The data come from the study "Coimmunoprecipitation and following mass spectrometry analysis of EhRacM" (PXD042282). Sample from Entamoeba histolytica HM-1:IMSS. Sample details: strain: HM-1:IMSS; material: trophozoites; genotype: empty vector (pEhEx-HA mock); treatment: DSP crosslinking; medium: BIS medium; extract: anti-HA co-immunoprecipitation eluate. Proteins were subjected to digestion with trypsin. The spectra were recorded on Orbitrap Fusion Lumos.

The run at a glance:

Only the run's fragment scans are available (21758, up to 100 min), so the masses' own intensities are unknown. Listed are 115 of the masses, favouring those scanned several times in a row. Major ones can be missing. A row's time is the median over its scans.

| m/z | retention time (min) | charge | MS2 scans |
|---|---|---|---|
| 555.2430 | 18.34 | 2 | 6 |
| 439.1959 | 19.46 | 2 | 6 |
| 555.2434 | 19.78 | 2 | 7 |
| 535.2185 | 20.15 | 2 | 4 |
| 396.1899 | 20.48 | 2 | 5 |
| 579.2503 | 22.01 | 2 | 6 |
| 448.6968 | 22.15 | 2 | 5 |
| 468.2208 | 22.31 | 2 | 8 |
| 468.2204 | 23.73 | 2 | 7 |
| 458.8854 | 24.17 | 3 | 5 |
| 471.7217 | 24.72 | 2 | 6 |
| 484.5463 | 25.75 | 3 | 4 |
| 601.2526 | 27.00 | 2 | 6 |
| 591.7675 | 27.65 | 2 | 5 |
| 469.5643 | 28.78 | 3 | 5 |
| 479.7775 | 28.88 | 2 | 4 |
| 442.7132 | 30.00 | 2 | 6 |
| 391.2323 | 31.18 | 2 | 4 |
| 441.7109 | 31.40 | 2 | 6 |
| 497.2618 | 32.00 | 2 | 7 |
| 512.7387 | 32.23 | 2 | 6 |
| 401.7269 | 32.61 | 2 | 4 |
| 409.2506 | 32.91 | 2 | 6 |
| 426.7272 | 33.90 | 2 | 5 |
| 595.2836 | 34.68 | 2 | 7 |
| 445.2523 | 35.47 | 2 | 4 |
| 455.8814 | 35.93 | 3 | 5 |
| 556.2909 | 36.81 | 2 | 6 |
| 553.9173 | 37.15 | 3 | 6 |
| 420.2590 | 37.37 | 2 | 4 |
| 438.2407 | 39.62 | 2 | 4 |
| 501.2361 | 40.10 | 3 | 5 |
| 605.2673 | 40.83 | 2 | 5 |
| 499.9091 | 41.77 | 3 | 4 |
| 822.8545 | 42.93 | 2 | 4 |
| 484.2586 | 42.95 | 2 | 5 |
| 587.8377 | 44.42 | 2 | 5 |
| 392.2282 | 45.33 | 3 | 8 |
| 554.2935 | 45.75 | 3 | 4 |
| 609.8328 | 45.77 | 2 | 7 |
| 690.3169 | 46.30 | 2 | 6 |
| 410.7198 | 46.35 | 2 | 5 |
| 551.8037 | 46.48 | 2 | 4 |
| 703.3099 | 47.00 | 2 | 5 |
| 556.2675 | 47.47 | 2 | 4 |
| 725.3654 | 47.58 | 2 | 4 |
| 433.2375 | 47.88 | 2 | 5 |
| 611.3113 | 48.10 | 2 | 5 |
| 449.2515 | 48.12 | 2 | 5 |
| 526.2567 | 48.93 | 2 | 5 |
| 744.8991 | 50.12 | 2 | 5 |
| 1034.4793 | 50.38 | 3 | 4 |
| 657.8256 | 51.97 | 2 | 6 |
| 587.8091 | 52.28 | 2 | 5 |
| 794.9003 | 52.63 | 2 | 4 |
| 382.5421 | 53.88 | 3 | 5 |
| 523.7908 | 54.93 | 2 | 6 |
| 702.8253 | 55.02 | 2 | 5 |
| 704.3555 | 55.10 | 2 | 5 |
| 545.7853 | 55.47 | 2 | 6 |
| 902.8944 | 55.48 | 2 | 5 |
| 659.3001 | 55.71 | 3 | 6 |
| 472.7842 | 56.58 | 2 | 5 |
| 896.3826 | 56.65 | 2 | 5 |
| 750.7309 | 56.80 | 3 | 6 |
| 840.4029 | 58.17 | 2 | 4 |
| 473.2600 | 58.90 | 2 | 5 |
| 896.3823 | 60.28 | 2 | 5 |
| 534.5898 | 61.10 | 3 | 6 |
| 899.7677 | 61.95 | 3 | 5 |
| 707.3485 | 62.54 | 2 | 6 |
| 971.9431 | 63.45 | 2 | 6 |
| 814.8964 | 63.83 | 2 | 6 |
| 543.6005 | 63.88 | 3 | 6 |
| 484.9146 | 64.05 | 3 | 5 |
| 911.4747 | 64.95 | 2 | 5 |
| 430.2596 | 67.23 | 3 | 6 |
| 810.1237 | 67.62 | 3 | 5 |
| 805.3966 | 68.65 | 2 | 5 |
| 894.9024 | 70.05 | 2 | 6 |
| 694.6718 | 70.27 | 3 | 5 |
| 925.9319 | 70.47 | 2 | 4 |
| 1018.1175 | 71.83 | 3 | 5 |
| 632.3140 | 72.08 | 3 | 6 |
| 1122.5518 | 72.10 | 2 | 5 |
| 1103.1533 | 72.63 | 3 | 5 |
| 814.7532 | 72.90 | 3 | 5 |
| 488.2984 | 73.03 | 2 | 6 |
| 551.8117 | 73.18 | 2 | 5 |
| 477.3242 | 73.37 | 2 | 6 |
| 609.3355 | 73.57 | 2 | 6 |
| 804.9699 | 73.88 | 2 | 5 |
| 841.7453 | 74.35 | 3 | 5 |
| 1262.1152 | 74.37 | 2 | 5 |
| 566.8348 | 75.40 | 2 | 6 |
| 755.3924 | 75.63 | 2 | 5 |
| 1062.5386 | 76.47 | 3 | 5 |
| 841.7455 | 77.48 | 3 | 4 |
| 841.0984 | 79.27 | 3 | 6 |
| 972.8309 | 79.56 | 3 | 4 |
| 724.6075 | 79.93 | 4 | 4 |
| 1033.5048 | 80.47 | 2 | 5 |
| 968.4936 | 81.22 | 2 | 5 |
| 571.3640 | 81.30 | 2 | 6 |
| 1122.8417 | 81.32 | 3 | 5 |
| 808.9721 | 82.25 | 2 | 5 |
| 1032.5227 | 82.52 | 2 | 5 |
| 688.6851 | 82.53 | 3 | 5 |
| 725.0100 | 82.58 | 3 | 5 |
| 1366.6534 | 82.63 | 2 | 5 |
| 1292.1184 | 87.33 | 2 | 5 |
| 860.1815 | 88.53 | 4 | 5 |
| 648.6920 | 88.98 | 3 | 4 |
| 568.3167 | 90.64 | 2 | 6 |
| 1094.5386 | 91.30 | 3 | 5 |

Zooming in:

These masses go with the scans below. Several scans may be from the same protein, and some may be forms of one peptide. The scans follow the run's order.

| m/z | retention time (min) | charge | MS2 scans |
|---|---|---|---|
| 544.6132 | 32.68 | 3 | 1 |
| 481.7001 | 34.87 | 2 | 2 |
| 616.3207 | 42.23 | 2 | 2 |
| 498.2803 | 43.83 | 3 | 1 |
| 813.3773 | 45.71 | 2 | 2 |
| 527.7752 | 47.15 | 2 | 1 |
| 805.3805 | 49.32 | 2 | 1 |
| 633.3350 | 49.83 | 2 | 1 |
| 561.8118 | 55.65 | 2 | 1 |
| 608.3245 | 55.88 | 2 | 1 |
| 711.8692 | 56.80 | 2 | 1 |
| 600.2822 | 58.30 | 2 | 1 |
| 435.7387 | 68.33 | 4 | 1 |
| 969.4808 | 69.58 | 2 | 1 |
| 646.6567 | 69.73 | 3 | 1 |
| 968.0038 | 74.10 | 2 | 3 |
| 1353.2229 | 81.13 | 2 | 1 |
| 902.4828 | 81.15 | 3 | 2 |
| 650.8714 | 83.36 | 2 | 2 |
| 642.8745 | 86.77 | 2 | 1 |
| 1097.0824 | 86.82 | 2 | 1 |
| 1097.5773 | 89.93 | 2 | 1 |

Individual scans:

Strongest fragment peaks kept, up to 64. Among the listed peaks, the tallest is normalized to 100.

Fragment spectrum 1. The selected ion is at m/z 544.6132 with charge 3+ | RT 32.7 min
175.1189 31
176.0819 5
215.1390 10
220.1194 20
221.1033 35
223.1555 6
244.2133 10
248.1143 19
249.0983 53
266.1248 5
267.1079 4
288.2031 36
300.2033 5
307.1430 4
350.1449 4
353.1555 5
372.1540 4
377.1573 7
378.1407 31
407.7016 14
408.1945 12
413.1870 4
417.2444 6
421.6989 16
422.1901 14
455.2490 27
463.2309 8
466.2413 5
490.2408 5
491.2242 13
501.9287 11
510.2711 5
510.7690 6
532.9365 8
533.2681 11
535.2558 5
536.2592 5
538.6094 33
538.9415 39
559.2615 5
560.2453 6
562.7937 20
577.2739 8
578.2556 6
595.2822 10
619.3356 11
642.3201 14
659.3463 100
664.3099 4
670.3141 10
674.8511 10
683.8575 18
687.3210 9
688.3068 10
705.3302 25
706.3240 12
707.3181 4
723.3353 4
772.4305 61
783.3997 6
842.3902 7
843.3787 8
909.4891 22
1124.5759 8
Explained peaks:
- y1, 175.1189
- y2, 288.2031
- y3, 417.2444
- y5, 659.3463
- y6, 772.4305
- y7, 909.4891
- y7++, 455.2490
- y9, 1124.5759
- y9++, 562.7937
- y10++, 619.3356
- y11++, 683.8575
- y12+++, 501.9287
- b2, 266.1248
- b5, 595.2822
- b6, 723.3353
- y5-NH3, 642.3201
- y8-H2O++, 510.2711
- y8-NH3++, 510.7690
- y11-H2O++, 674.8511
- b2-H2O, 248.1143
- b2-NH3, 249.0983
- b3-H2O, 377.1573
- b3-NH3, 378.1407
- b4-H2O, 490.2408
- b4-NH3, 491.2242
- b5-H2O, 577.2739
- b5-NH3, 578.2556
- b6-H2O, 705.3302
- b7-H2O, 842.3902
- b7-NH3, 843.3787
- b7-H2O++, 421.6989
- b7-NH3++, 422.1901
- b11-NH3++, 664.3099
- prec-H2O+++, 538.6094
- prec-NH3+++, 538.9415
- int HE, 267.1079
- int SQH, 353.1555
- int NQE, 372.1540
- int ISQH, 466.2413
Candidate peptides:
#1 QHEISQHINQEIR - 99%

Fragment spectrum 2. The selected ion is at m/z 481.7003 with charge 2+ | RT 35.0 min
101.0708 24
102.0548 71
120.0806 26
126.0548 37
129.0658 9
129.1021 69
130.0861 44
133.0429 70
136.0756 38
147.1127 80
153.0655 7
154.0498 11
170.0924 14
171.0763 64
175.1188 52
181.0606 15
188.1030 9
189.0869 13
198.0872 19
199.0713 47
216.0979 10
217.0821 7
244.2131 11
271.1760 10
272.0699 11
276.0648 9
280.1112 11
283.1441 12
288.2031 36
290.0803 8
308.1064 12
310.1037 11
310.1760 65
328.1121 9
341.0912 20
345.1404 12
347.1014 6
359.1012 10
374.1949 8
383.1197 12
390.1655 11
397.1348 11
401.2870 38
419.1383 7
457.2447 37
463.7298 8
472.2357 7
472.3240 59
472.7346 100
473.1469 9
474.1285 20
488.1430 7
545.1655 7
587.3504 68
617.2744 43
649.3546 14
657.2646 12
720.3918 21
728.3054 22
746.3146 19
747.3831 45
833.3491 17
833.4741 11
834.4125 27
Explained peaks:
- y1, 147.1127
- y2, 310.1760
- y3, 457.2447
- y4, 617.2744
- y5, 746.3146
- y6, 833.3491
- b2, 217.0821
- y1-H2O, 129.1021
- y1-NH3, 130.0861
- y5-H2O, 728.3054
- b2-H2O, 199.0713
- b3-H2O, 328.1121
- b4-H2O, 488.1430
- a1, 102.0548
- a2, 189.0869
- imm. F, 120.0806
- imm. C(cam), 133.0429
- imm. Y, 136.0756
Candidate peptides:
#1 ESEC(+57.02)FYK - 99%
Apparently also in the isolation window: QSC(+57.02)DALIR/2 at m/z 481.74, with y1 175.1188, b2 216.0979, y2 288.2031, y3 401.2870, y4 472.3240, y5 587.3504, y6 747.3831, y7 834.4125

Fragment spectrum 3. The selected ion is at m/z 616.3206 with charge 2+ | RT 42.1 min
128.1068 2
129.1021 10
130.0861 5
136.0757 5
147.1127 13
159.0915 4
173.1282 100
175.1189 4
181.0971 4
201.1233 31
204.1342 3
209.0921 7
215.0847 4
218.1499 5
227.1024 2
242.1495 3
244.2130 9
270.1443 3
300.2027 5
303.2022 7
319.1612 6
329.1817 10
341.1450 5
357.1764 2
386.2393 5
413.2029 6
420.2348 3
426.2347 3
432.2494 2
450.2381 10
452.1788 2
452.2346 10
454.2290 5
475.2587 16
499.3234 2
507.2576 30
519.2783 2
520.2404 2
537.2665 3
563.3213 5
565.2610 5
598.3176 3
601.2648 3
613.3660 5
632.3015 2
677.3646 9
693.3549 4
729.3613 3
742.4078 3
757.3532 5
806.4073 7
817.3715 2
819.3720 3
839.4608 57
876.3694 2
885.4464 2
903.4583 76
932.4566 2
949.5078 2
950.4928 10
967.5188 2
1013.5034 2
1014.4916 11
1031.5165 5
Explained peaks:
- y1, 147.1127
- y3, 303.2022
- y4, 450.2381
- y5, 563.3213
- y6, 677.3646
- y7, 806.4073
- y8, 903.4583
- y8++, 452.2346
- y9, 1031.5165
- b2, 201.1233
- b3, 329.1817
- b4, 426.2347
- y1-H2O, 129.1021
- y1-NH3, 130.0861
- y4-CH4SO, 386.2393
- y5-CH4SO, 499.3234
- y6-CH4SO, 613.3660
- y7-CH4SO, 742.4078
- y8-CH4SO, 839.4608
- y8-H2O, 885.4464
- y8-CH4SO++, 420.2348
- y9-CH4SO, 967.5188
- y9-H2O, 1013.5034
- y9-NH3, 1014.4916
- y9-H2O++, 507.2576
- b5-H2O, 537.2665
- a2, 173.1282
- int PE-H2O, 209.0921
- int PE, 227.1024
- int IQ, 242.1495
- int PEN, 341.1450
- int ENI, 357.1764
- int PENI, 454.2290
- int PENIM(+15.99), 601.2648
Candidate peptides:
#1 SIQPENIM(+15.99)GVK - 99%

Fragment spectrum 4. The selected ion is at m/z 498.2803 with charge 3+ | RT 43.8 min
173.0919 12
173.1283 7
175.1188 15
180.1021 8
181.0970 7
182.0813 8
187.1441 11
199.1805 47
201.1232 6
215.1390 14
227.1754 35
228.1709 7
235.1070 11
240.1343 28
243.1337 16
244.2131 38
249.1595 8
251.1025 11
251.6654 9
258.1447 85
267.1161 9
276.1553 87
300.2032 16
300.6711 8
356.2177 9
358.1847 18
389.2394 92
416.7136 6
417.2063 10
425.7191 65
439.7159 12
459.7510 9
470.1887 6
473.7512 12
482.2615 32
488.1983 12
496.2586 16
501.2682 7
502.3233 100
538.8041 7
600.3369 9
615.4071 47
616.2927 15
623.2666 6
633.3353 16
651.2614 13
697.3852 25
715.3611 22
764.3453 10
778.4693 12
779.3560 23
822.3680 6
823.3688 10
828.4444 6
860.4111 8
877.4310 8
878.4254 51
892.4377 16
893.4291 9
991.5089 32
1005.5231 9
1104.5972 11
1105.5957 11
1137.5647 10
Explained peaks:
- y2, 276.1553
- y3, 389.2394
- y4, 502.3233
- y4++, 251.6654
- y5, 615.4071
- y6, 778.4693
- y9, 1137.5647
- y10++, 633.3353
- y11++, 697.3852
- b2, 228.1709
- b5, 600.3369
- b5++, 300.6711
- b6, 715.3611
- b6++, 358.1847
- b7, 878.4254
- b7++, 439.7159
- b8, 991.5089
- b8++, 496.2586
- b9, 1104.5972
- y2-H2O, 258.1447
- b7-H2O, 860.4111
- int LI-CO, 199.1805
- int IE-CO, 215.1390
- int LI, 227.1754
- int IE, 243.1337
- int IIE, 356.2177
- int KEDD, 488.1983
- int KKED, 501.2682
- b9 isotope, 1105.5957
Candidate peptides:
#1 VKKEDDYLIIEK - 99%

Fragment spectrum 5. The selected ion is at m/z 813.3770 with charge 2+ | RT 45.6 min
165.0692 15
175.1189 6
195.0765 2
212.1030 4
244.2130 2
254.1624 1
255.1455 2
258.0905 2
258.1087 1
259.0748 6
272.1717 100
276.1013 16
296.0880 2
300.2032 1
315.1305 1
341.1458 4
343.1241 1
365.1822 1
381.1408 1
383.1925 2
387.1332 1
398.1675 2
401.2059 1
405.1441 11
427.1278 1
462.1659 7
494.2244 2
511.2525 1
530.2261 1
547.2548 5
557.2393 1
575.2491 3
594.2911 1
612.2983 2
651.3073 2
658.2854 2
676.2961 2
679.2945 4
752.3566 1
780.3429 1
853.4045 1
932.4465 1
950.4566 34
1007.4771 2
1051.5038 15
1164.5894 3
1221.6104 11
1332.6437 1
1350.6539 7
Explained peaks:
- y1, 175.1189
- y2, 272.1717
- y5, 651.3073
- y6, 752.3566
- y7, 853.4045
- y8, 950.4566
- y9, 1051.5038
- y10, 1164.5894
- y11, 1221.6104
- y12, 1350.6539
- b2, 276.1013
- b3, 405.1441
- b4, 462.1659
- b5, 575.2491
- b6, 676.2961
- y2-H2O, 254.1624
- y2-NH3, 255.1455
- y8-H2O, 932.4465
- y12-H2O, 1332.6437
- b2-CH4SO, 212.1030
- b2-H2O, 258.0905
- b2-NH3, 259.0748
- b3-CH4SO, 341.1458
- b3-H2O, 387.1332
- b4-CH4SO, 398.1675
- b5-CH4SO, 511.2525
- b5-H2O, 557.2393
- b6-CH4SO, 612.2983
- b6-H2O, 658.2854
- a5, 547.2548
- int QE, 258.1087
- int QEG, 315.1305
- int EGLT, 401.2059
- int PTTYTD, 679.2945
Candidate peptides:
#1 M(+15.99)QEGLTPTTYTDPR - 99%

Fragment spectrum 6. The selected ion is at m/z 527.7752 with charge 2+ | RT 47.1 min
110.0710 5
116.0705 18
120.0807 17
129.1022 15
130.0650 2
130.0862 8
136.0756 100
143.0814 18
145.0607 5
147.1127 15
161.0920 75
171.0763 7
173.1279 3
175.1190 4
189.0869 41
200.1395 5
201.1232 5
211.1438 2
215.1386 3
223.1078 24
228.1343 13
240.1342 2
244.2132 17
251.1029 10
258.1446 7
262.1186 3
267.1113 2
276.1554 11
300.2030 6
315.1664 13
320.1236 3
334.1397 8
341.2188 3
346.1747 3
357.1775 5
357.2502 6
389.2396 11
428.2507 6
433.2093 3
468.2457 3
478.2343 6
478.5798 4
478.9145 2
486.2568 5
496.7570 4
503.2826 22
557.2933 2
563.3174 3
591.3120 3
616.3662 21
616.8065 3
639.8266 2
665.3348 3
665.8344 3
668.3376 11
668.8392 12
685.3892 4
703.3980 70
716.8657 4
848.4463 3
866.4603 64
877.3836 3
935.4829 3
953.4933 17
Explained peaks:
- y1, 147.1127
- y2, 276.1554
- y3, 389.2396
- y4, 503.2826
- y5, 616.3662
- y6, 703.3980
- y7, 866.4603
- y8, 953.4933
- b2, 189.0869
- y1-H2O, 129.1022
- y1-NH3, 130.0862
- y2-H2O, 258.1446
- y4-NH3, 486.2568
- y6-H2O, 685.3892
- y7-H2O, 848.4463
- y8-H2O, 935.4829
- y8-H2O++, 468.2457
- b2-H2O, 171.0763
- b3-H2O, 334.1397
- a2, 161.0920
- int SI-CO, 173.1279
- int IN-CO, 200.1395
- int SI, 201.1232
- int SY-CO, 223.1078
- int IN, 228.1343
- int SY, 251.1029
- int SIN, 315.1664
- int INL, 341.2188
- int NLE, 357.1775
- int SINL, 428.2507
- imm. Y, 136.0756
Candidate peptides:
#1 TSYSINLEK - 99%

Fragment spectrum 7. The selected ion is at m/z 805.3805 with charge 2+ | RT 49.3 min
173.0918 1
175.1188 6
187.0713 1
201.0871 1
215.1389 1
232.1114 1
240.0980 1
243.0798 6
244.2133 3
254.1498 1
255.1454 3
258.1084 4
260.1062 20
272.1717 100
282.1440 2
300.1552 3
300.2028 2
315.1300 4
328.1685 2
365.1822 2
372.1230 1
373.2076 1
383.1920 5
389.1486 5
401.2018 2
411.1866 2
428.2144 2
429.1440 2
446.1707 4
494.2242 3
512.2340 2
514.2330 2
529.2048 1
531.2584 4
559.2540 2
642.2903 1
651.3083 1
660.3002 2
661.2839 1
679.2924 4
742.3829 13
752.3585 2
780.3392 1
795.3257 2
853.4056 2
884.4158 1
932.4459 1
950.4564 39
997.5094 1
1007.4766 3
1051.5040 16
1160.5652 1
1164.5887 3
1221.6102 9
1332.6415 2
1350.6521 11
Against scan 5, this peptide measures about 15.99 Da lighter. Recurring here: scan 5's y5, y6, y7, y8, y9, y10, y11 and y12. Shifted by that mass: scan 5's b2 to 260.1062, b3 to 389.1486, b4 to 446.1707, b5 to 559.2540, b6 to 660.3002.
Explained peaks:
- y1, 175.1188
- y2, 272.1717
- y5, 651.3083
- y6, 752.3585
- y7, 853.4056
- y8, 950.4564
- y9, 1051.5040
- y10, 1164.5887
- y11, 1221.6102
- y12, 1350.6521
- b2, 260.1062
- b3, 389.1486
- b4, 446.1707
- b5, 559.2540
- b6, 660.3002
- y2-NH3, 255.1454
- y8-H2O, 932.4459
- y12-H2O, 1332.6415
- b2-NH3, 243.0798
- b3-NH3, 372.1230
- b4-NH3, 429.1440
- b6-H2O, 642.2903
- a2, 232.1114
- a5, 531.2584
- int EG, 187.0713
- int LT, 215.1389
- int QE-H2O, 240.0980
- int QE, 258.1084
- int EGL-H2O, 282.1440
- int EGL, 300.1552
- int QEG, 315.1300
- int EGLT, 401.2018
- int QEGL, 428.2144
- int PTTYTD, 679.2924
Candidate peptides:
#1 MQEGLTPTTYTDPR - 99%

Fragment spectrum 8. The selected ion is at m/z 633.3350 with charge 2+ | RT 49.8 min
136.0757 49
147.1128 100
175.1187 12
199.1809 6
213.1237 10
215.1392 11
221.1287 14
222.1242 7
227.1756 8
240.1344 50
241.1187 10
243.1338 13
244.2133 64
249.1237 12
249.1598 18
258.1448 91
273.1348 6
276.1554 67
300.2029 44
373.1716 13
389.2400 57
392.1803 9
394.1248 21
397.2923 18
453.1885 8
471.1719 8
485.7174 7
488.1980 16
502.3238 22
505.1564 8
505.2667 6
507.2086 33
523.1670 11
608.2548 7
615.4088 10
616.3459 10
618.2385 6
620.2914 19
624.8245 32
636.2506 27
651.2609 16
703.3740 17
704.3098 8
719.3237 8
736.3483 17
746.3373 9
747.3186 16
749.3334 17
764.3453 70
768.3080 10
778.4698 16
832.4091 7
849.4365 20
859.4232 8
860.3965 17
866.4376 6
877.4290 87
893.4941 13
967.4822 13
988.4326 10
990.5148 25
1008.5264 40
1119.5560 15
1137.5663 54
Compared with scan 4, this peptide measures about 227.16 Da lighter. Recurring here: scan 4's y2, y3, y4, y5, y6 and y9. Moved by the same mass: that scan's b5 to 373.1716 (b3 here), b6 to 488.1980 (b4 here), b7 to 651.2609 (b5 here), b8 to 764.3453 (b6 here), b9 to 877.4290 (b7 here).
Explained peaks:
- y1, 147.1128
- y2, 276.1554
- y3, 389.2400
- y4, 502.3238
- y5, 615.4088
- y6, 778.4698
- y7, 893.4941
- y8, 1008.5264
- y9, 1137.5663
- b2, 258.1448
- b3, 373.1716
- b4, 488.1980
- b5, 651.2609
- b6, 764.3453
- b7, 877.4290
- b8, 990.5148
- b9, 1119.5560
- b2-H2O, 240.1344
- b2-NH3, 241.1187
- b4-NH3, 471.1719
- b6-H2O, 746.3373
- b6-NH3, 747.3186
- b7-H2O, 859.4232
- b7-NH3, 860.3965
- a6, 736.3483
- a7, 849.4365
- prec-NH3++, 624.8245
- int LI-CO, 199.1809
- int IE-CO, 215.1392
- int LI, 227.1756
- int IE, 243.1338
- int DYL, 392.1803
- int DDY, 394.1248
- int DYLI, 505.2667
- int DDYL, 507.2086
- int EDDY, 523.1670
- imm. Y, 136.0757
Candidate peptides:
#1 KEDDYLIIEK - 99%

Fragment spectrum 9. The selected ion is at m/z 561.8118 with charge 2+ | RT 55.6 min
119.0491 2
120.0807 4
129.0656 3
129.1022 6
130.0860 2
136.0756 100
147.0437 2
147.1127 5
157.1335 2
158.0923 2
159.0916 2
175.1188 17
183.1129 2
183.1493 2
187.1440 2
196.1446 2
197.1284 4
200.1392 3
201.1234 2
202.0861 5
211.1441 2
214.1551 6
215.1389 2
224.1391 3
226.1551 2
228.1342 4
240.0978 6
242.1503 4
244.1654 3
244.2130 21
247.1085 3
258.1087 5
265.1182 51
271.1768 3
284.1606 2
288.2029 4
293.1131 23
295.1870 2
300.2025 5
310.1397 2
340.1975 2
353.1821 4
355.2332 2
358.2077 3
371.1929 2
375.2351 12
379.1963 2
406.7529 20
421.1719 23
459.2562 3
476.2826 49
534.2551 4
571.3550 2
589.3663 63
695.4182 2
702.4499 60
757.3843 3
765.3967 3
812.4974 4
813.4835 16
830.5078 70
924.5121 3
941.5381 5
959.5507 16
Explained peaks:
- y1, 175.1188
- y2, 288.2029
- y3, 375.2351
- y4, 476.2826
- y5, 589.3663
- y5++, 295.1870
- y6, 702.4499
- y7, 830.5078
- y8, 959.5507
- b2, 293.1131
- b3, 421.1719
- b4, 534.2551
- y1-NH3, 158.0923
- y2-NH3, 271.1768
- y3-NH3, 358.2077
- y4-NH3, 459.2562
- y5-H2O, 571.3550
- y7-H2O, 812.4974
- y7-NH3, 813.4835
- y7-H2O++, 406.7529
- y8-H2O, 941.5381
- a2, 265.1182
- int SI-H2O, 183.1129
- int IT-CO, 187.1440
- int IT-H2O, 197.1284
- int SI, 201.1234
- int QL-CO, 214.1551
- int IT, 215.1389
- int EQ-H2O, 240.0978
- int QL, 242.1503
- int EQ, 258.1087
- int EQL-H2O, 353.1821
- int QLI, 355.2332
- int EQL, 371.1929
- imm. Y, 136.0756
Candidate peptides:
#1 YEQLITSIR - 99%

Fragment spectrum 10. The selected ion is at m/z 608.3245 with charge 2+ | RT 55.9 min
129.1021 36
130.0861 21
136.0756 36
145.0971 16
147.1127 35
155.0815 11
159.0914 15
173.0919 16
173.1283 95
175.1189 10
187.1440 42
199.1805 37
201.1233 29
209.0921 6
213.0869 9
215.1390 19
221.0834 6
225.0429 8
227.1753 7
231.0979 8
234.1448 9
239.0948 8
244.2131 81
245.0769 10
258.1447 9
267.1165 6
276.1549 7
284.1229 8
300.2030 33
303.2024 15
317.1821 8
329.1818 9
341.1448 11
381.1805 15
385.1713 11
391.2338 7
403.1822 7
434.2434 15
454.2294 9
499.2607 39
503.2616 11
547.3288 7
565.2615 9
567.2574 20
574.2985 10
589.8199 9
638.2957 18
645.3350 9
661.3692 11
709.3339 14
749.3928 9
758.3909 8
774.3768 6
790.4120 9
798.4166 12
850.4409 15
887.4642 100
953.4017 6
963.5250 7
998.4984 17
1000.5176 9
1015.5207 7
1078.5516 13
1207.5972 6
Against scan 3, this peptide measures about 15.99 Da lighter. Recurring here: scan 3's b2, b3, y1 and y3. Moved by the same mass: scan 3's y4 to 434.2434, y5 to 547.3288, y6 to 661.3692, y7 to 790.4120, y8 to 887.4642.
Explained peaks:
- y1, 147.1127
- y3, 303.2024
- y4, 434.2434
- y5, 547.3288
- y6, 661.3692
- y7, 790.4120
- y8, 887.4642
- y9, 1015.5207
- b2, 201.1233
- b3, 329.1818
- y1-H2O, 129.1021
- y1-NH3, 130.0861
- y9-NH3, 998.4984
- y9-H2O++, 499.2607
- a2, 173.1283
- int PEN, 341.1448
- int PENI, 454.2294
Candidate peptides:
#1 SIQPENIMGVK - 99%

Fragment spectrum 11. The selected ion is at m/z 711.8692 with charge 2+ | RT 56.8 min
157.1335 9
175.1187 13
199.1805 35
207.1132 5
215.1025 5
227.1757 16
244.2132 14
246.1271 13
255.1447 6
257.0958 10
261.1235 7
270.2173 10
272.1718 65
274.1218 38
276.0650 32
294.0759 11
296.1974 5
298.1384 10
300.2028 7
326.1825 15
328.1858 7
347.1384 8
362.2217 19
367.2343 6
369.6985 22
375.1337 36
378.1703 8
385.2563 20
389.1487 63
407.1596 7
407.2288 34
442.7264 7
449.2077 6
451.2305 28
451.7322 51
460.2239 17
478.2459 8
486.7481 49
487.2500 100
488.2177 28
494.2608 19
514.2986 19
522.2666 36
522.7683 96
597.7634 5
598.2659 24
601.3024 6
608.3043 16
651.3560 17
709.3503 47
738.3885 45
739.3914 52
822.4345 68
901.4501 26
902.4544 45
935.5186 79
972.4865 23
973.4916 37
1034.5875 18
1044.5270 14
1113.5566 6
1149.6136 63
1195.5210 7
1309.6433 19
Explained peaks:
- y3, 407.2288
- y4, 494.2608
- y5, 608.3043
- y6, 709.3503
- y7, 822.4345
- y8, 935.5186
- y9, 1034.5875
- y10, 1149.6136
- y11, 1309.6433
- b2, 274.1218
- b3, 389.1487
- b4, 488.2177
- b5, 601.3024
- b10, 1113.5566
- a2, 246.1271
- a4, 460.2239
- int DVI, 328.1858
- int C(+57.02)DV, 375.1337
Candidate peptides:
#1 IC(+57.02)DVIITNSPYK - 99%

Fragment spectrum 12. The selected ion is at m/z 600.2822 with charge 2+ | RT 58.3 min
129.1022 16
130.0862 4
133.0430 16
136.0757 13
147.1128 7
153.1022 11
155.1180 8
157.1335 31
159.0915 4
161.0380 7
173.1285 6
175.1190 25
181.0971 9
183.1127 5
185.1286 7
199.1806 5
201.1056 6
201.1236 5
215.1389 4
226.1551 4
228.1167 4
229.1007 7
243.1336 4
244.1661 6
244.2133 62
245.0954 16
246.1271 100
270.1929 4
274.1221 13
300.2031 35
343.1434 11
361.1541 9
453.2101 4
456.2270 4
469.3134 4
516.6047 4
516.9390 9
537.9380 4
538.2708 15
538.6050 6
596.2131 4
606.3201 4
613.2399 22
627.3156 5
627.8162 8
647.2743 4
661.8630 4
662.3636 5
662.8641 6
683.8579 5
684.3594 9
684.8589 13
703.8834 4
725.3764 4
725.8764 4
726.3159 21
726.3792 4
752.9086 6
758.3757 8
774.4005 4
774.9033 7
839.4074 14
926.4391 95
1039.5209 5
Explained peaks:
- y1, 175.1190
- y3, 453.2101
- y4, 613.2399
- y6, 839.4074
- y7, 926.4391
- y8, 1039.5209
- b2, 274.1221
- b3, 361.1541
- y4-NH3, 596.2131
- b3-H2O, 343.1434
- b4-H2O, 456.2270
- a1, 133.0430
- a2, 246.1271
- int IS-CO, 173.1285
- int IS-H2O, 183.1127
- int IS, 201.1236
- imm. Y, 136.0757
Candidate peptides:
#1 C(+57.02)ISLIC(+57.02)YDR - 99%

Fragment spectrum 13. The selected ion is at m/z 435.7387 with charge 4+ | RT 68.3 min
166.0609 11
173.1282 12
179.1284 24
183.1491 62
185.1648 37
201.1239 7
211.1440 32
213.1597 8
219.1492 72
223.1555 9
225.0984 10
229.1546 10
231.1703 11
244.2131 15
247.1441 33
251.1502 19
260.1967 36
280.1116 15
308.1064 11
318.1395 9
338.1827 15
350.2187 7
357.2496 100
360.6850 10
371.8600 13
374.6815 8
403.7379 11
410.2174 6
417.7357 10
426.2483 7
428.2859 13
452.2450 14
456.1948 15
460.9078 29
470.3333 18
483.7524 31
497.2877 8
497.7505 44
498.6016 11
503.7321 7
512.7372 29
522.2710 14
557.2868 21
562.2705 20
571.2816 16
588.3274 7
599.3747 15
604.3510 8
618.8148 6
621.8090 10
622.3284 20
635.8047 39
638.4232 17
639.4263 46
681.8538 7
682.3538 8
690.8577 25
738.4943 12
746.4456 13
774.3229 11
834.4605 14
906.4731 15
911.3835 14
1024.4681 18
Explained peaks:
- y2, 260.1967
- y3, 357.2496
- y3++, 179.1284
- y4, 470.3333
- y5, 599.3747
- y6, 746.4456
- y7, 906.4731
- y8++, 522.2710
- y10++, 622.3284
- y11++, 690.8577
- y11+++, 460.9078
- y12+++, 498.6016
- b2, 247.1441
- b4, 497.2877
- b7, 834.4605
- b7++, 417.7357
- b8++, 497.7505
- b9++, 571.2816
- b10++, 635.8047
- y11-H2O++, 681.8538
- a2, 219.1492
- int SL-CO, 173.1282
- int LP-CO, 183.1491
- int VI-CO, 185.1648
- int SL, 201.1239
- int LP, 211.1440
- int VI, 213.1597
- int IH-CO, 223.1555
- int HS, 225.0984
- int IH, 251.1502
- int C(+57.02)F-CO, 280.1116
- int C(+57.02)F, 308.1064
- int IHS, 338.1827
- int VIH, 350.2187
- y11-H2O++ isotope, 682.3538
Candidate peptides:
#1 FVIHSLHC(+57.02)FELPLK - 99%

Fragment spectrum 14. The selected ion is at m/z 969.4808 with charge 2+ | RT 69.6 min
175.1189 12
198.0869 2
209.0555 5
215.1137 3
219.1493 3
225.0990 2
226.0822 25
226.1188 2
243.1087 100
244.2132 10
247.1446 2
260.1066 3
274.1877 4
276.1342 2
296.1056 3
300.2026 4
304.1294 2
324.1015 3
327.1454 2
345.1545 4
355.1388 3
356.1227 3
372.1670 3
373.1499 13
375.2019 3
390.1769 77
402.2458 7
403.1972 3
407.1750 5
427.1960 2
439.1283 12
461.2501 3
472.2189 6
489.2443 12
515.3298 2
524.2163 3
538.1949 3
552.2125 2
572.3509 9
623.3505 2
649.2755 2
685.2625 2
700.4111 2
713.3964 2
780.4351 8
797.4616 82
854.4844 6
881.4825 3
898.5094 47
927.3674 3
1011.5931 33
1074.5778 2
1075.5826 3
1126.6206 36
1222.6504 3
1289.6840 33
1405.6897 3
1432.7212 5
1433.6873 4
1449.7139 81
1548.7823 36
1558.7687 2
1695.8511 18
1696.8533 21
Explained peaks:
- y1, 175.1189
- y2, 274.1877
- y3, 402.2458
- y4, 515.3298
- y5, 572.3509
- y6, 700.4111
- y7, 797.4616
- y8, 898.5094
- y9, 1011.5931
- y10, 1126.6206
- y11, 1289.6840
- y12, 1449.7139
- y13, 1548.7823
- y14, 1695.8511
- b2, 243.1087
- b3, 390.1769
- b4, 489.2443
- b5, 649.2755
- b7, 927.3674
- y7-NH3, 780.4351
- y8-NH3, 881.4825
- b2-H2O, 225.0990
- b2-NH3, 226.0822
- b3-H2O, 372.1670
- b3-NH3, 373.1499
- b4-NH3, 472.2189
- a2, 215.1137
- a4, 461.2501
- int FV-CO, 219.1493
- int PQ, 226.1188
- int FV, 247.1446
- int VC(+57.02), 260.1066
- int QF, 276.1342
- int C(+57.02)Y-CO, 296.1056
- int C(+57.02)Y, 324.1015
- int QFV, 375.2019
- int FVC(+57.02), 407.1750
- int C(+57.02)YD, 439.1283
- int VC(+57.02)YD, 538.1949
- int C(+57.02)YDI, 552.2125
- int PQGLQV, 623.3505
- y14 isotope, 1696.8533
Candidate peptides:
#1 NQFVC(+57.02)YDITPQGLQVR - 99%

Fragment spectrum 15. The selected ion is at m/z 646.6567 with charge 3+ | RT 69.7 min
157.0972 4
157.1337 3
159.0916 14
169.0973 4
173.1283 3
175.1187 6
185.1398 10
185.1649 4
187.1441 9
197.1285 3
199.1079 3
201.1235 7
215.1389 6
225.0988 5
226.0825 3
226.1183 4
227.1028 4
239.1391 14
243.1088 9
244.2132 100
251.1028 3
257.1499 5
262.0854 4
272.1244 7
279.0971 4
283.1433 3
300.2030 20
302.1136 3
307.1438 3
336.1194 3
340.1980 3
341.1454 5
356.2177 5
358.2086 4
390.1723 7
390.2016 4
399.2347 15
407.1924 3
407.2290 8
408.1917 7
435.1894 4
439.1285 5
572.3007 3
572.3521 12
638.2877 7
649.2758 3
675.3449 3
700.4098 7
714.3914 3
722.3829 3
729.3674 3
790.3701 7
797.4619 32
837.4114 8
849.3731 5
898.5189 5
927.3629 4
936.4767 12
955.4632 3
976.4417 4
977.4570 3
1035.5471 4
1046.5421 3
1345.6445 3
Same neutral mass as scan 14, at another charge and at about the same time. Shared peaks include scan 14's b2, b3, b5, b7, y1, y5, y6 and y7.
Explained peaks:
- y1, 175.1187
- y5, 572.3521
- y6, 700.4098
- y7, 797.4619
- y7++, 399.2347
- b2, 243.1088
- b3, 390.1723
- b5, 649.2758
- b7, 927.3629
- b2-H2O, 225.0988
- b2-NH3, 226.0825
- int C(+57.02)YD, 439.1285
Candidate peptides:
#1 NQFVC(+57.02)YDITPQGLQVR - 99%

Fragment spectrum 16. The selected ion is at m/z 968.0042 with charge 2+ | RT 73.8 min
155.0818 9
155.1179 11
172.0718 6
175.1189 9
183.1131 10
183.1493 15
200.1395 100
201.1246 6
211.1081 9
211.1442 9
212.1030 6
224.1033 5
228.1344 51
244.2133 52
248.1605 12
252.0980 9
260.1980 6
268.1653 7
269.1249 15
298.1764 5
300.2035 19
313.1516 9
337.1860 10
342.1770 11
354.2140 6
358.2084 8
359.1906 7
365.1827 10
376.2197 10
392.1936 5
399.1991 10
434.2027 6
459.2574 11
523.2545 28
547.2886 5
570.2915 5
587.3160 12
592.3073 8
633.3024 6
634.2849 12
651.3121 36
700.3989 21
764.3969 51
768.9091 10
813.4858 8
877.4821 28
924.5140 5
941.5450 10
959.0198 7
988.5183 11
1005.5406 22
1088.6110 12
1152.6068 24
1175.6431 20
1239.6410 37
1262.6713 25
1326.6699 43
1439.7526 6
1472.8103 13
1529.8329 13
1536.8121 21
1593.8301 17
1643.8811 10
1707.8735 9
Explained peaks:
- y2, 248.1605
- y3, 376.2197
- y4, 523.2545
- y5, 651.3121
- y6, 764.3969
- y7, 877.4821
- y8, 1005.5406
- y9, 1152.6068
- y10, 1239.6410
- y11, 1326.6699
- y12, 1439.7526
- y13, 1536.8121
- y13++, 768.9091
- y14, 1593.8301
- y15, 1707.8735
- b2, 228.1344
- b3, 342.1770
- b4, 399.1991
- y3-H2O, 358.2084
- y3-NH3, 359.1906
- y4-CH4SO, 459.2574
- y5-CH4SO, 587.3160
- y5-H2O, 633.3024
- y5-NH3, 634.2849
- y6-CH4SO, 700.3989
- y7-CH4SO, 813.4858
- y8-CH4SO, 941.5450
- y8-NH3, 988.5183
- y9-CH4SO, 1088.6110
- y10-CH4SO, 1175.6431
- y11-CH4SO, 1262.6713
- y13-CH4SO, 1472.8103
- y14-CH4SO, 1529.8329
- y15-CH4SO, 1643.8811
- b2-NH3, 211.1081
- b6-NH3, 592.3073
- a2, 200.1395
- int GP, 155.0818
- int NG, 172.0718
- int LS-H2O, 183.1131
- int PL-CO, 183.1493
- int LS, 201.1246
- int PL, 211.1442
- int GPL, 268.1653
- int NGP, 269.1249
- int PLS, 298.1764
Candidate peptides:
#1 NINGPLSSFQILQM(+15.99)QTK - 99%

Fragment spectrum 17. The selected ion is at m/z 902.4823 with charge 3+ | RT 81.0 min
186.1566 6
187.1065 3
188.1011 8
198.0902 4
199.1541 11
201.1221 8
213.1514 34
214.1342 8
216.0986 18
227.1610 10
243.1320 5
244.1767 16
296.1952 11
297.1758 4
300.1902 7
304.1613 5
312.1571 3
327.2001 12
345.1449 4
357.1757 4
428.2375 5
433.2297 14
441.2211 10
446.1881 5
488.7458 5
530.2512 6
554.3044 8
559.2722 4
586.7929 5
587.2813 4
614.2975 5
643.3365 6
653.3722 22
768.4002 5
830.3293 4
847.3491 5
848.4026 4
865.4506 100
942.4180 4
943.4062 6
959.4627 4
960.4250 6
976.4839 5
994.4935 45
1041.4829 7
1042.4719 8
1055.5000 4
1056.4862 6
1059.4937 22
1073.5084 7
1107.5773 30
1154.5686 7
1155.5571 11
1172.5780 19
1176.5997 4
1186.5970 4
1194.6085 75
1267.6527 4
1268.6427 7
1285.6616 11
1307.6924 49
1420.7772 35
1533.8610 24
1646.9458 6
Explained peaks:
- y2, 304.1613
- y3, 441.2211
- y4, 554.3044
- y5, 653.3722
- y6, 768.4002
- y7, 865.4506
- y7++, 433.2297
- y8, 994.4935
- y9, 1107.5773
- y10, 1194.6085
- y11, 1307.6924
- y12, 1420.7772
- y13, 1533.8610
- y14, 1646.9458
- b3, 327.2001
- b10, 1059.4937
- b11, 1172.5780
- b12, 1285.6616
- y8-H2O, 976.4839
- y8-H2O++, 488.7458
- y10-H2O, 1176.5997
- b10-H2O, 1041.4829
- b10-NH3, 1042.4719
- b11-H2O, 1154.5686
- b11-NH3, 1155.5571
- b12-H2O, 1267.6527
- b12-NH3, 1268.6427
- int NT-CO, 188.1011
- int LS, 201.1221
- int NT, 216.0986
- int EI, 243.1320
- int PDV, 312.1571
- int NEI, 357.1757
- int ETTN, 446.1881
Candidate peptides:
#1 IVNTGETTNEIIILSLEPDVIHER - 99%

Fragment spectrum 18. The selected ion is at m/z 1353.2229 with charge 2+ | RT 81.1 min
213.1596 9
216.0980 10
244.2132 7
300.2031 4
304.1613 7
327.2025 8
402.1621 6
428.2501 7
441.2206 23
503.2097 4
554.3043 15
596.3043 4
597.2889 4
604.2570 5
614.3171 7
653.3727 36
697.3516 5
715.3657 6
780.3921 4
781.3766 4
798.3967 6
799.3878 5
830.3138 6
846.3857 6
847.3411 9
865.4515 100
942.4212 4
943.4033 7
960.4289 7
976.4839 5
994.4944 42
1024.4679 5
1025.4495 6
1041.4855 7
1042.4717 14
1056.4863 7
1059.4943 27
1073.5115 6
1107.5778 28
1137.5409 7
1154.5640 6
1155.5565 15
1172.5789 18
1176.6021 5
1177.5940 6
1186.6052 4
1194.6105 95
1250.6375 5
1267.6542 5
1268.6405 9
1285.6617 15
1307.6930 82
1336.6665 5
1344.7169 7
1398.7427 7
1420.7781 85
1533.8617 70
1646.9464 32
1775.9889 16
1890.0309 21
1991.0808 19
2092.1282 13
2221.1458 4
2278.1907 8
Same neutral mass as scan 17, in a different charge state and at about the same time. Recurring here: that scan's y7, y8, y9, y10, y11, y12, y13 and y14.
Explained peaks:
- y2, 304.1613
- y3, 441.2206
- y4, 554.3043
- y5, 653.3727
- y7, 865.4515
- y8, 994.4944
- y9, 1107.5778
- y10, 1194.6105
- y11, 1307.6930
- y12, 1420.7781
- y13, 1533.8617
- y14, 1646.9464
- y15, 1775.9889
- y16, 1890.0309
- y17, 1991.0808
- y18, 2092.1282
- y20, 2278.1907
- b2, 213.1596
- b3, 327.2025
- b4, 428.2501
- b6, 614.3171
- b7, 715.3657
- b10, 1059.4943
- b11, 1172.5789
- b12, 1285.6617
- b13, 1398.7427
- y8-H2O, 976.4839
- y10-H2O, 1176.6021
- y10-NH3, 1177.5940
- b6-H2O, 596.3043
- b6-NH3, 597.2889
- b7-H2O, 697.3516
- b8-H2O, 798.3967
- b8-NH3, 799.3878
- b10-H2O, 1041.4855
- b10-NH3, 1042.4717
- b11-H2O, 1154.5640
- b11-NH3, 1155.5565
- b12-H2O, 1267.6542
- b12-NH3, 1268.6405
- prec-NH3++, 1344.7169
- int NT, 216.0980
- int NTGE, 402.1621
Candidate peptides:
#1 IVNTGETTNEIIILSLEPDVIHER - 99%

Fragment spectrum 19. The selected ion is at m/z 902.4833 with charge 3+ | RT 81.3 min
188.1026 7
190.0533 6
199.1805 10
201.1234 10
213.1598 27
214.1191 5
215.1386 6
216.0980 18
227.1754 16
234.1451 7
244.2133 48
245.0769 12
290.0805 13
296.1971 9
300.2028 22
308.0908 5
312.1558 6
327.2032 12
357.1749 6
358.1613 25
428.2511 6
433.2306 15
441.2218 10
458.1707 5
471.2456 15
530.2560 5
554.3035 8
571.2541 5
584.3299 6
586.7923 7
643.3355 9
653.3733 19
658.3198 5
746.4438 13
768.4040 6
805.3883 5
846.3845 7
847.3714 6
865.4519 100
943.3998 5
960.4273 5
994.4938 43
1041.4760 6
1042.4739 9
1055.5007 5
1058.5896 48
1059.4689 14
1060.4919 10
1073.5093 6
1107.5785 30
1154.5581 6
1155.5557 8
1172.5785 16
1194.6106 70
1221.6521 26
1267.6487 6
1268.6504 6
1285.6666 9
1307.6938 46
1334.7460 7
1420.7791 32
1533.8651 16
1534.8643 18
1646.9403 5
Same precursor as scan 17 and at about the same time. Shared peaks include scan 17's y7++, y8, y9, y10, y11, y12, y13 and y14.
Explained peaks:
- y3, 441.2218
- y4, 554.3035
- y5, 653.3733
- y6, 768.4040
- y7, 865.4519
- y7++, 433.2306
- y8, 994.4938
- y9, 1107.5785
- y10, 1194.6106
- y11, 1307.6938
- y12, 1420.7791
- y13, 1533.8651
- y14, 1646.9403
- b2, 213.1598
- b3, 327.2032
- b4, 428.2511
- b11, 1172.5785
- b12, 1285.6666
- b10-H2O, 1041.4760
- b10-NH3, 1042.4739
- b11-H2O, 1154.5581
- b11-NH3, 1155.5557
- b12-H2O, 1267.6487
- int NT-CO, 188.1026
- int II-CO, 199.1805
- int LS, 201.1234
- int VN, 214.1191
- int NT, 216.0980
- int II, 227.1754
- int PDV, 312.1558
- int NEI, 357.1749
- b12-H2O isotope, 1268.6504
- y13 isotope, 1534.8643
Candidate peptides:
#1 IVNTGETTNEIIILSLEPDVIHER - 99%

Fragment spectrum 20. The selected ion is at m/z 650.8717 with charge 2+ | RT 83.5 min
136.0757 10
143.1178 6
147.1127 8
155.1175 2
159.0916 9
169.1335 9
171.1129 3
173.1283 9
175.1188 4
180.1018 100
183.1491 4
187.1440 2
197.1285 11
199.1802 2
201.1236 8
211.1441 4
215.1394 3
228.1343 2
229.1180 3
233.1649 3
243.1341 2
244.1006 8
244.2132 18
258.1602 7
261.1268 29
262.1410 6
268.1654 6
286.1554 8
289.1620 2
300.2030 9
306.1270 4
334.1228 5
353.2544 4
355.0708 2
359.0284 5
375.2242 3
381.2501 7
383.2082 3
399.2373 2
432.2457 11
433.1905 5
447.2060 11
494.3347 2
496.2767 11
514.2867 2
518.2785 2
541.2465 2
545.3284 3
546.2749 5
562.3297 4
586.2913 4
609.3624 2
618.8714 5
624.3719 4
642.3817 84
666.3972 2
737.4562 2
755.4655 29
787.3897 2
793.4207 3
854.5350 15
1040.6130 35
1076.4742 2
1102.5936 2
Explained peaks:
- y1, 147.1127
- y2, 262.1410
- y3, 375.2242
- y4, 432.2457
- y5, 545.3284
- y6, 642.3817
- y7, 755.4655
- y8, 854.5350
- y9, 1040.6130
- b2, 261.1268
- b3, 447.2060
- b4, 546.2749
- y6-H2O, 624.3719
- y7-H2O, 737.4562
- b2-CH4SO, 197.1285
- b3-CH4SO, 383.2082
- a4, 518.2785
- prec-CH4SO++, 618.8714
- int LG-CO, 143.1178
- int LG, 171.1129
- int IP-CO, 183.1491
- int LD-CO, 201.1236
- int IP, 211.1441
- int LD, 229.1180
- int WV-CO, 258.1602
- int PLG, 268.1654
- int WV, 286.1554
- int M(+15.99)W-CO, 306.1270
- int M(+15.99)W, 334.1228
- int IPLG, 381.2501
- int WVI, 399.2373
- int M(+15.99)WV, 433.1905
- int PLGLD, 496.2767
- imm. W, 159.0916
Candidate peptides:
#1 LM(+15.99)WVIPLGLDK - 99%

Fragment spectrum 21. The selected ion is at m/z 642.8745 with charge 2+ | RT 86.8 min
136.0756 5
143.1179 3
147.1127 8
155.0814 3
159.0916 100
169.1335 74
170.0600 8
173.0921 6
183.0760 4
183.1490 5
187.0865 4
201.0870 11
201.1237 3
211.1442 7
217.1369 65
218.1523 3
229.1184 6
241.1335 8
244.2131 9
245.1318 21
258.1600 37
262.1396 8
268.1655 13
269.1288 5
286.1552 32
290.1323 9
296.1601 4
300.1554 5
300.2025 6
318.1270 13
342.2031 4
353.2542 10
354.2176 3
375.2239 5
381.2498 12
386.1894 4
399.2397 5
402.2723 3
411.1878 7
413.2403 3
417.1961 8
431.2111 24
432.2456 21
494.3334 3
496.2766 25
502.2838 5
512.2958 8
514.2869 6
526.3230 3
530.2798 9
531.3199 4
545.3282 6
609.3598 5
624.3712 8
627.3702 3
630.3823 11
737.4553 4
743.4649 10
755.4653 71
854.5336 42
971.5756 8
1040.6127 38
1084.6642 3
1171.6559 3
Relative to scan 20, this peptide measures about 15.99 Da lighter. Shared peaks include scan 20's y1, y2, y3, y4, y5, y7, y8 and y9. Shifted by that mass: scan 20's b2 to 245.1318, b3 to 431.2111, b4 to 530.2798.
Explained peaks:
- y1, 147.1127
- y2, 262.1396
- y3, 375.2239
- y4, 432.2456
- y5, 545.3282
- y7, 755.4653
- y8, 854.5336
- y9, 1040.6127
- y10, 1171.6559
- b2, 245.1318
- b3, 431.2111
- b4, 530.2798
- y6-H2O, 624.3712
- y7-H2O, 737.4553
- y9-NH3++, 512.2958
- a2, 217.1369
- a4, 502.2838
- int IP-CO, 183.1490
- int LD-CO, 201.1237
- int IP, 211.1442
- int LD, 229.1184
- int WV-CO, 258.1600
- int PLG, 268.1655
- int WV, 286.1552
- int MW-CO, 290.1323
- int MW, 318.1270
- int IPLG, 381.2498
- int WVI, 399.2397
- int MWV, 417.1961
- int PLGLD, 496.2766
- imm. W, 159.0916
Candidate peptides:
#1 LMWVIPLGLDK - 99%

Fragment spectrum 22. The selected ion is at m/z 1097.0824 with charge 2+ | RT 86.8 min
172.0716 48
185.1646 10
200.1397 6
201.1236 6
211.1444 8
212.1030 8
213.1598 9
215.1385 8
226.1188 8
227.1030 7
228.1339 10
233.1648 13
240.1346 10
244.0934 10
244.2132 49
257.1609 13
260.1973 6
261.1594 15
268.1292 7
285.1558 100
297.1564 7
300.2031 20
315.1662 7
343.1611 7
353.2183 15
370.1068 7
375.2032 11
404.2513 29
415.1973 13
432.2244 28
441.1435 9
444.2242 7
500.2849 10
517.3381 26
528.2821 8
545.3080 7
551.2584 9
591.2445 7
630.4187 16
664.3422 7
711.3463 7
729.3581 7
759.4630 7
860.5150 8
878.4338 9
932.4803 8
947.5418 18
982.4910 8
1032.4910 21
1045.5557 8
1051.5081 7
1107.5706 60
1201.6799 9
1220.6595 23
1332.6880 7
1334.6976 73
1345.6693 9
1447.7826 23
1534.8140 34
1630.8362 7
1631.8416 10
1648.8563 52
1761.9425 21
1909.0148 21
Explained peaks:
- y2, 260.1973
- y4, 404.2513
- y5, 517.3381
- y6, 630.4187
- y7, 759.4630
- y8, 860.5150
- y9, 947.5418
- y10, 1107.5706
- y11, 1220.6595
- y12, 1334.6976
- y13, 1447.7826
- y14, 1534.8140
- y15, 1648.8563
- y16, 1761.9425
- y17, 1909.0148
- b2, 172.0716
- b3, 285.1558
- b4, 432.2244
- b5, 545.3080
- y15-H2O, 1630.8362
- y15-NH3, 1631.8416
- b3-NH3, 268.1292
- b4-NH3, 415.1973
- b5-NH3, 528.2821
- b7-NH3, 729.3581
- a3, 257.1609
- int LN-CO, 200.1397
- int SI, 201.1236
- int LN, 228.1339
- int IF-CO, 233.1648
- int IF, 261.1594
- int LNS-H2O, 297.1564
- int LNS, 315.1662
- int FLN, 375.2032
Candidate peptides:
#1 NGIFLNSINIC(+57.02)STEILGSIK - 99%

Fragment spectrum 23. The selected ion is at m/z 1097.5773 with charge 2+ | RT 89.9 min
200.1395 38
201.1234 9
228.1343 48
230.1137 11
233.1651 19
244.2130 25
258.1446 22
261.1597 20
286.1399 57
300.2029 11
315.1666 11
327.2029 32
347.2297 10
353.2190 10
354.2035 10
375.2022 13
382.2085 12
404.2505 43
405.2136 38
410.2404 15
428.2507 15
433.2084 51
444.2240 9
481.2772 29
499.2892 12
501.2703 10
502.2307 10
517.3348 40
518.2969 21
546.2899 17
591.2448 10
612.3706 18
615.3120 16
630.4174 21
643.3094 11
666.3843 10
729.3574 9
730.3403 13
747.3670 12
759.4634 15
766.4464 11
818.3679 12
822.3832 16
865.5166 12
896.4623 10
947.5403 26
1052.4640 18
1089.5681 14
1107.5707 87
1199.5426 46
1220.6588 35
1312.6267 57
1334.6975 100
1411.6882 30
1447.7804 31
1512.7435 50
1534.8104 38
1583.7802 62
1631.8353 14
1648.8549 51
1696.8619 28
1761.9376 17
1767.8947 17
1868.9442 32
Compared with scan 22, the neutral mass is about 0.99 Da heavier. The peaks in common include scan 22's y9, y10, y11, y12, y13, y14, y15 and y16. Shifted by that mass: that scan's b3 to 286.1399, b4 to 433.2084, b5 to 546.2899.
Explained peaks:
- y3, 347.2297
- y4, 404.2505
- y5, 517.3348
- y6, 630.4174
- y7, 759.4634
- y9, 947.5403
- y10, 1107.5707
- y11, 1220.6588
- y12, 1334.6975
- y13, 1447.7804
- y14, 1534.8104
- y15, 1648.8549
- y16, 1761.9376
- b3, 286.1399
- b4, 433.2084
- b5, 546.2899
- b7, 747.3670
- y10-H2O, 1089.5681
- y15-NH3, 1631.8353
- b6-NH3, 643.3094
- b7-H2O, 729.3574
- b7-NH3, 730.3403
- a3, 258.1446
- a4, 405.2136
- a5, 518.2969
- int LN-CO, 200.1395
- int SI, 201.1234
- int LN, 228.1343
- int IF-CO, 233.1651
- int IF, 261.1597
- int LNS, 315.1666
- int FLN, 375.2022
- int LNSI, 428.2507
Candidate peptides:
#1 N(+0.98)GIFLNSINIC(+57.02)STEILGSIK - 90%

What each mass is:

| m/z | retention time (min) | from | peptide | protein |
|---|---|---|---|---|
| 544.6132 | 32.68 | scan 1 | QHEISQHINQEIR | Cleavage and polyadenylation specificity factor subunit, putative (C4M386) |
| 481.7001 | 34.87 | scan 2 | ESEC(+57.02)FYK | Cleavage and polyadenylation specificity factor subunit, putative (C4M386) |
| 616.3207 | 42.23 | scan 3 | SIQPENIM(+15.99)GVK | Cleavage and polyadenylation specificity factor subunit, putative (C4M386) |
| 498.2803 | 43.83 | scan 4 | VKKEDDYLIIEK | Cleavage and polyadenylation specificity factor subunit, putative (C4M386) |
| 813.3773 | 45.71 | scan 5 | M(+15.99)QEGLTPTTYTDPR | Cleavage and polyadenylation specificity factor subunit, putative (C4M386) |
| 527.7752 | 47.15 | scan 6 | TSYSINLEK | Cleavage and polyadenylation specificity factor subunit, putative (C4M386) |
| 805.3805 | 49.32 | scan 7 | MQEGLTPTTYTDPR | Cleavage and polyadenylation specificity factor subunit, putative (C4M386) |
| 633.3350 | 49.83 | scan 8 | KEDDYLIIEK | Cleavage and polyadenylation specificity factor subunit, putative (C4M386) |
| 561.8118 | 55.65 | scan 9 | YEQLITSIR | Cleavage and polyadenylation specificity factor subunit, putative (C4M386) |
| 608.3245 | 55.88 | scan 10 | SIQPENIMGVK | Cleavage and polyadenylation specificity factor subunit, putative (C4M386) |
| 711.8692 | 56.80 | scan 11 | IC(+57.02)DVIITNSPYK | Cleavage and polyadenylation specificity factor subunit, putative (C4M386) |
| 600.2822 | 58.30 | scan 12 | C(+57.02)ISLIC(+57.02)YDR | Cleavage and polyadenylation specificity factor subunit, putative (C4M386) |
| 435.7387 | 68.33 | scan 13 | FVIHSLHC(+57.02)FELPLK | Cleavage and polyadenylation specificity factor subunit, putative (C4M386) |
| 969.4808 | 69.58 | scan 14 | NQFVC(+57.02)YDITPQGLQVR | Cleavage and polyadenylation specificity factor subunit, putative (C4M386) |
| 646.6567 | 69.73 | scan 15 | NQFVC(+57.02)YDITPQGLQVR | Cleavage and polyadenylation specificity factor subunit, putative (C4M386) |
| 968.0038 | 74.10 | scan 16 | NINGPLSSFQILQM(+15.99)QTK | Cleavage and polyadenylation specificity factor subunit, putative (C4M386) |
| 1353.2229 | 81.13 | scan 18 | IVNTGETTNEIIILSLEPDVIHER | Cleavage and polyadenylation specificity factor subunit, putative (C4M386) |
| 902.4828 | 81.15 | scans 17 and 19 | IVNTGETTNEIIILSLEPDVIHER | Cleavage and polyadenylation specificity factor subunit, putative (C4M386) |
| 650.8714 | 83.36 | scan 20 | LM(+15.99)WVIPLGLDK | Cleavage and polyadenylation specificity factor subunit, putative (C4M386) |
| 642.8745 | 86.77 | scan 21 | LMWVIPLGLDK | Cleavage and polyadenylation specificity factor subunit, putative (C4M386) |
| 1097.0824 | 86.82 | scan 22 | NGIFLNSINIC(+57.02)STEILGSIK | Cleavage and polyadenylation specificity factor subunit, putative (C4M386) |
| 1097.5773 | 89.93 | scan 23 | N(+0.98)GIFLNSINIC(+57.02)STEILGSIK | Cleavage and polyadenylation specificity factor subunit, putative (C4M386) |

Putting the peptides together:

- Scans 1, 2, 3, 4, 5, 6, 7, 8, 9, 10, 11, 12, 13, 14, 15, 16, 17, 18, 19, 20, 21, 22 and 23: 16 peptides of Cleavage and polyadenylation specificity factor subunit, putative (EHI_106110, C4M386). These scans cover residues 27-51, 95-108, 110-123, 132-160, 194-217, 279-295, 332-343, 380-392, 470-487, 496-515 and 517-528 of its 1150 residues.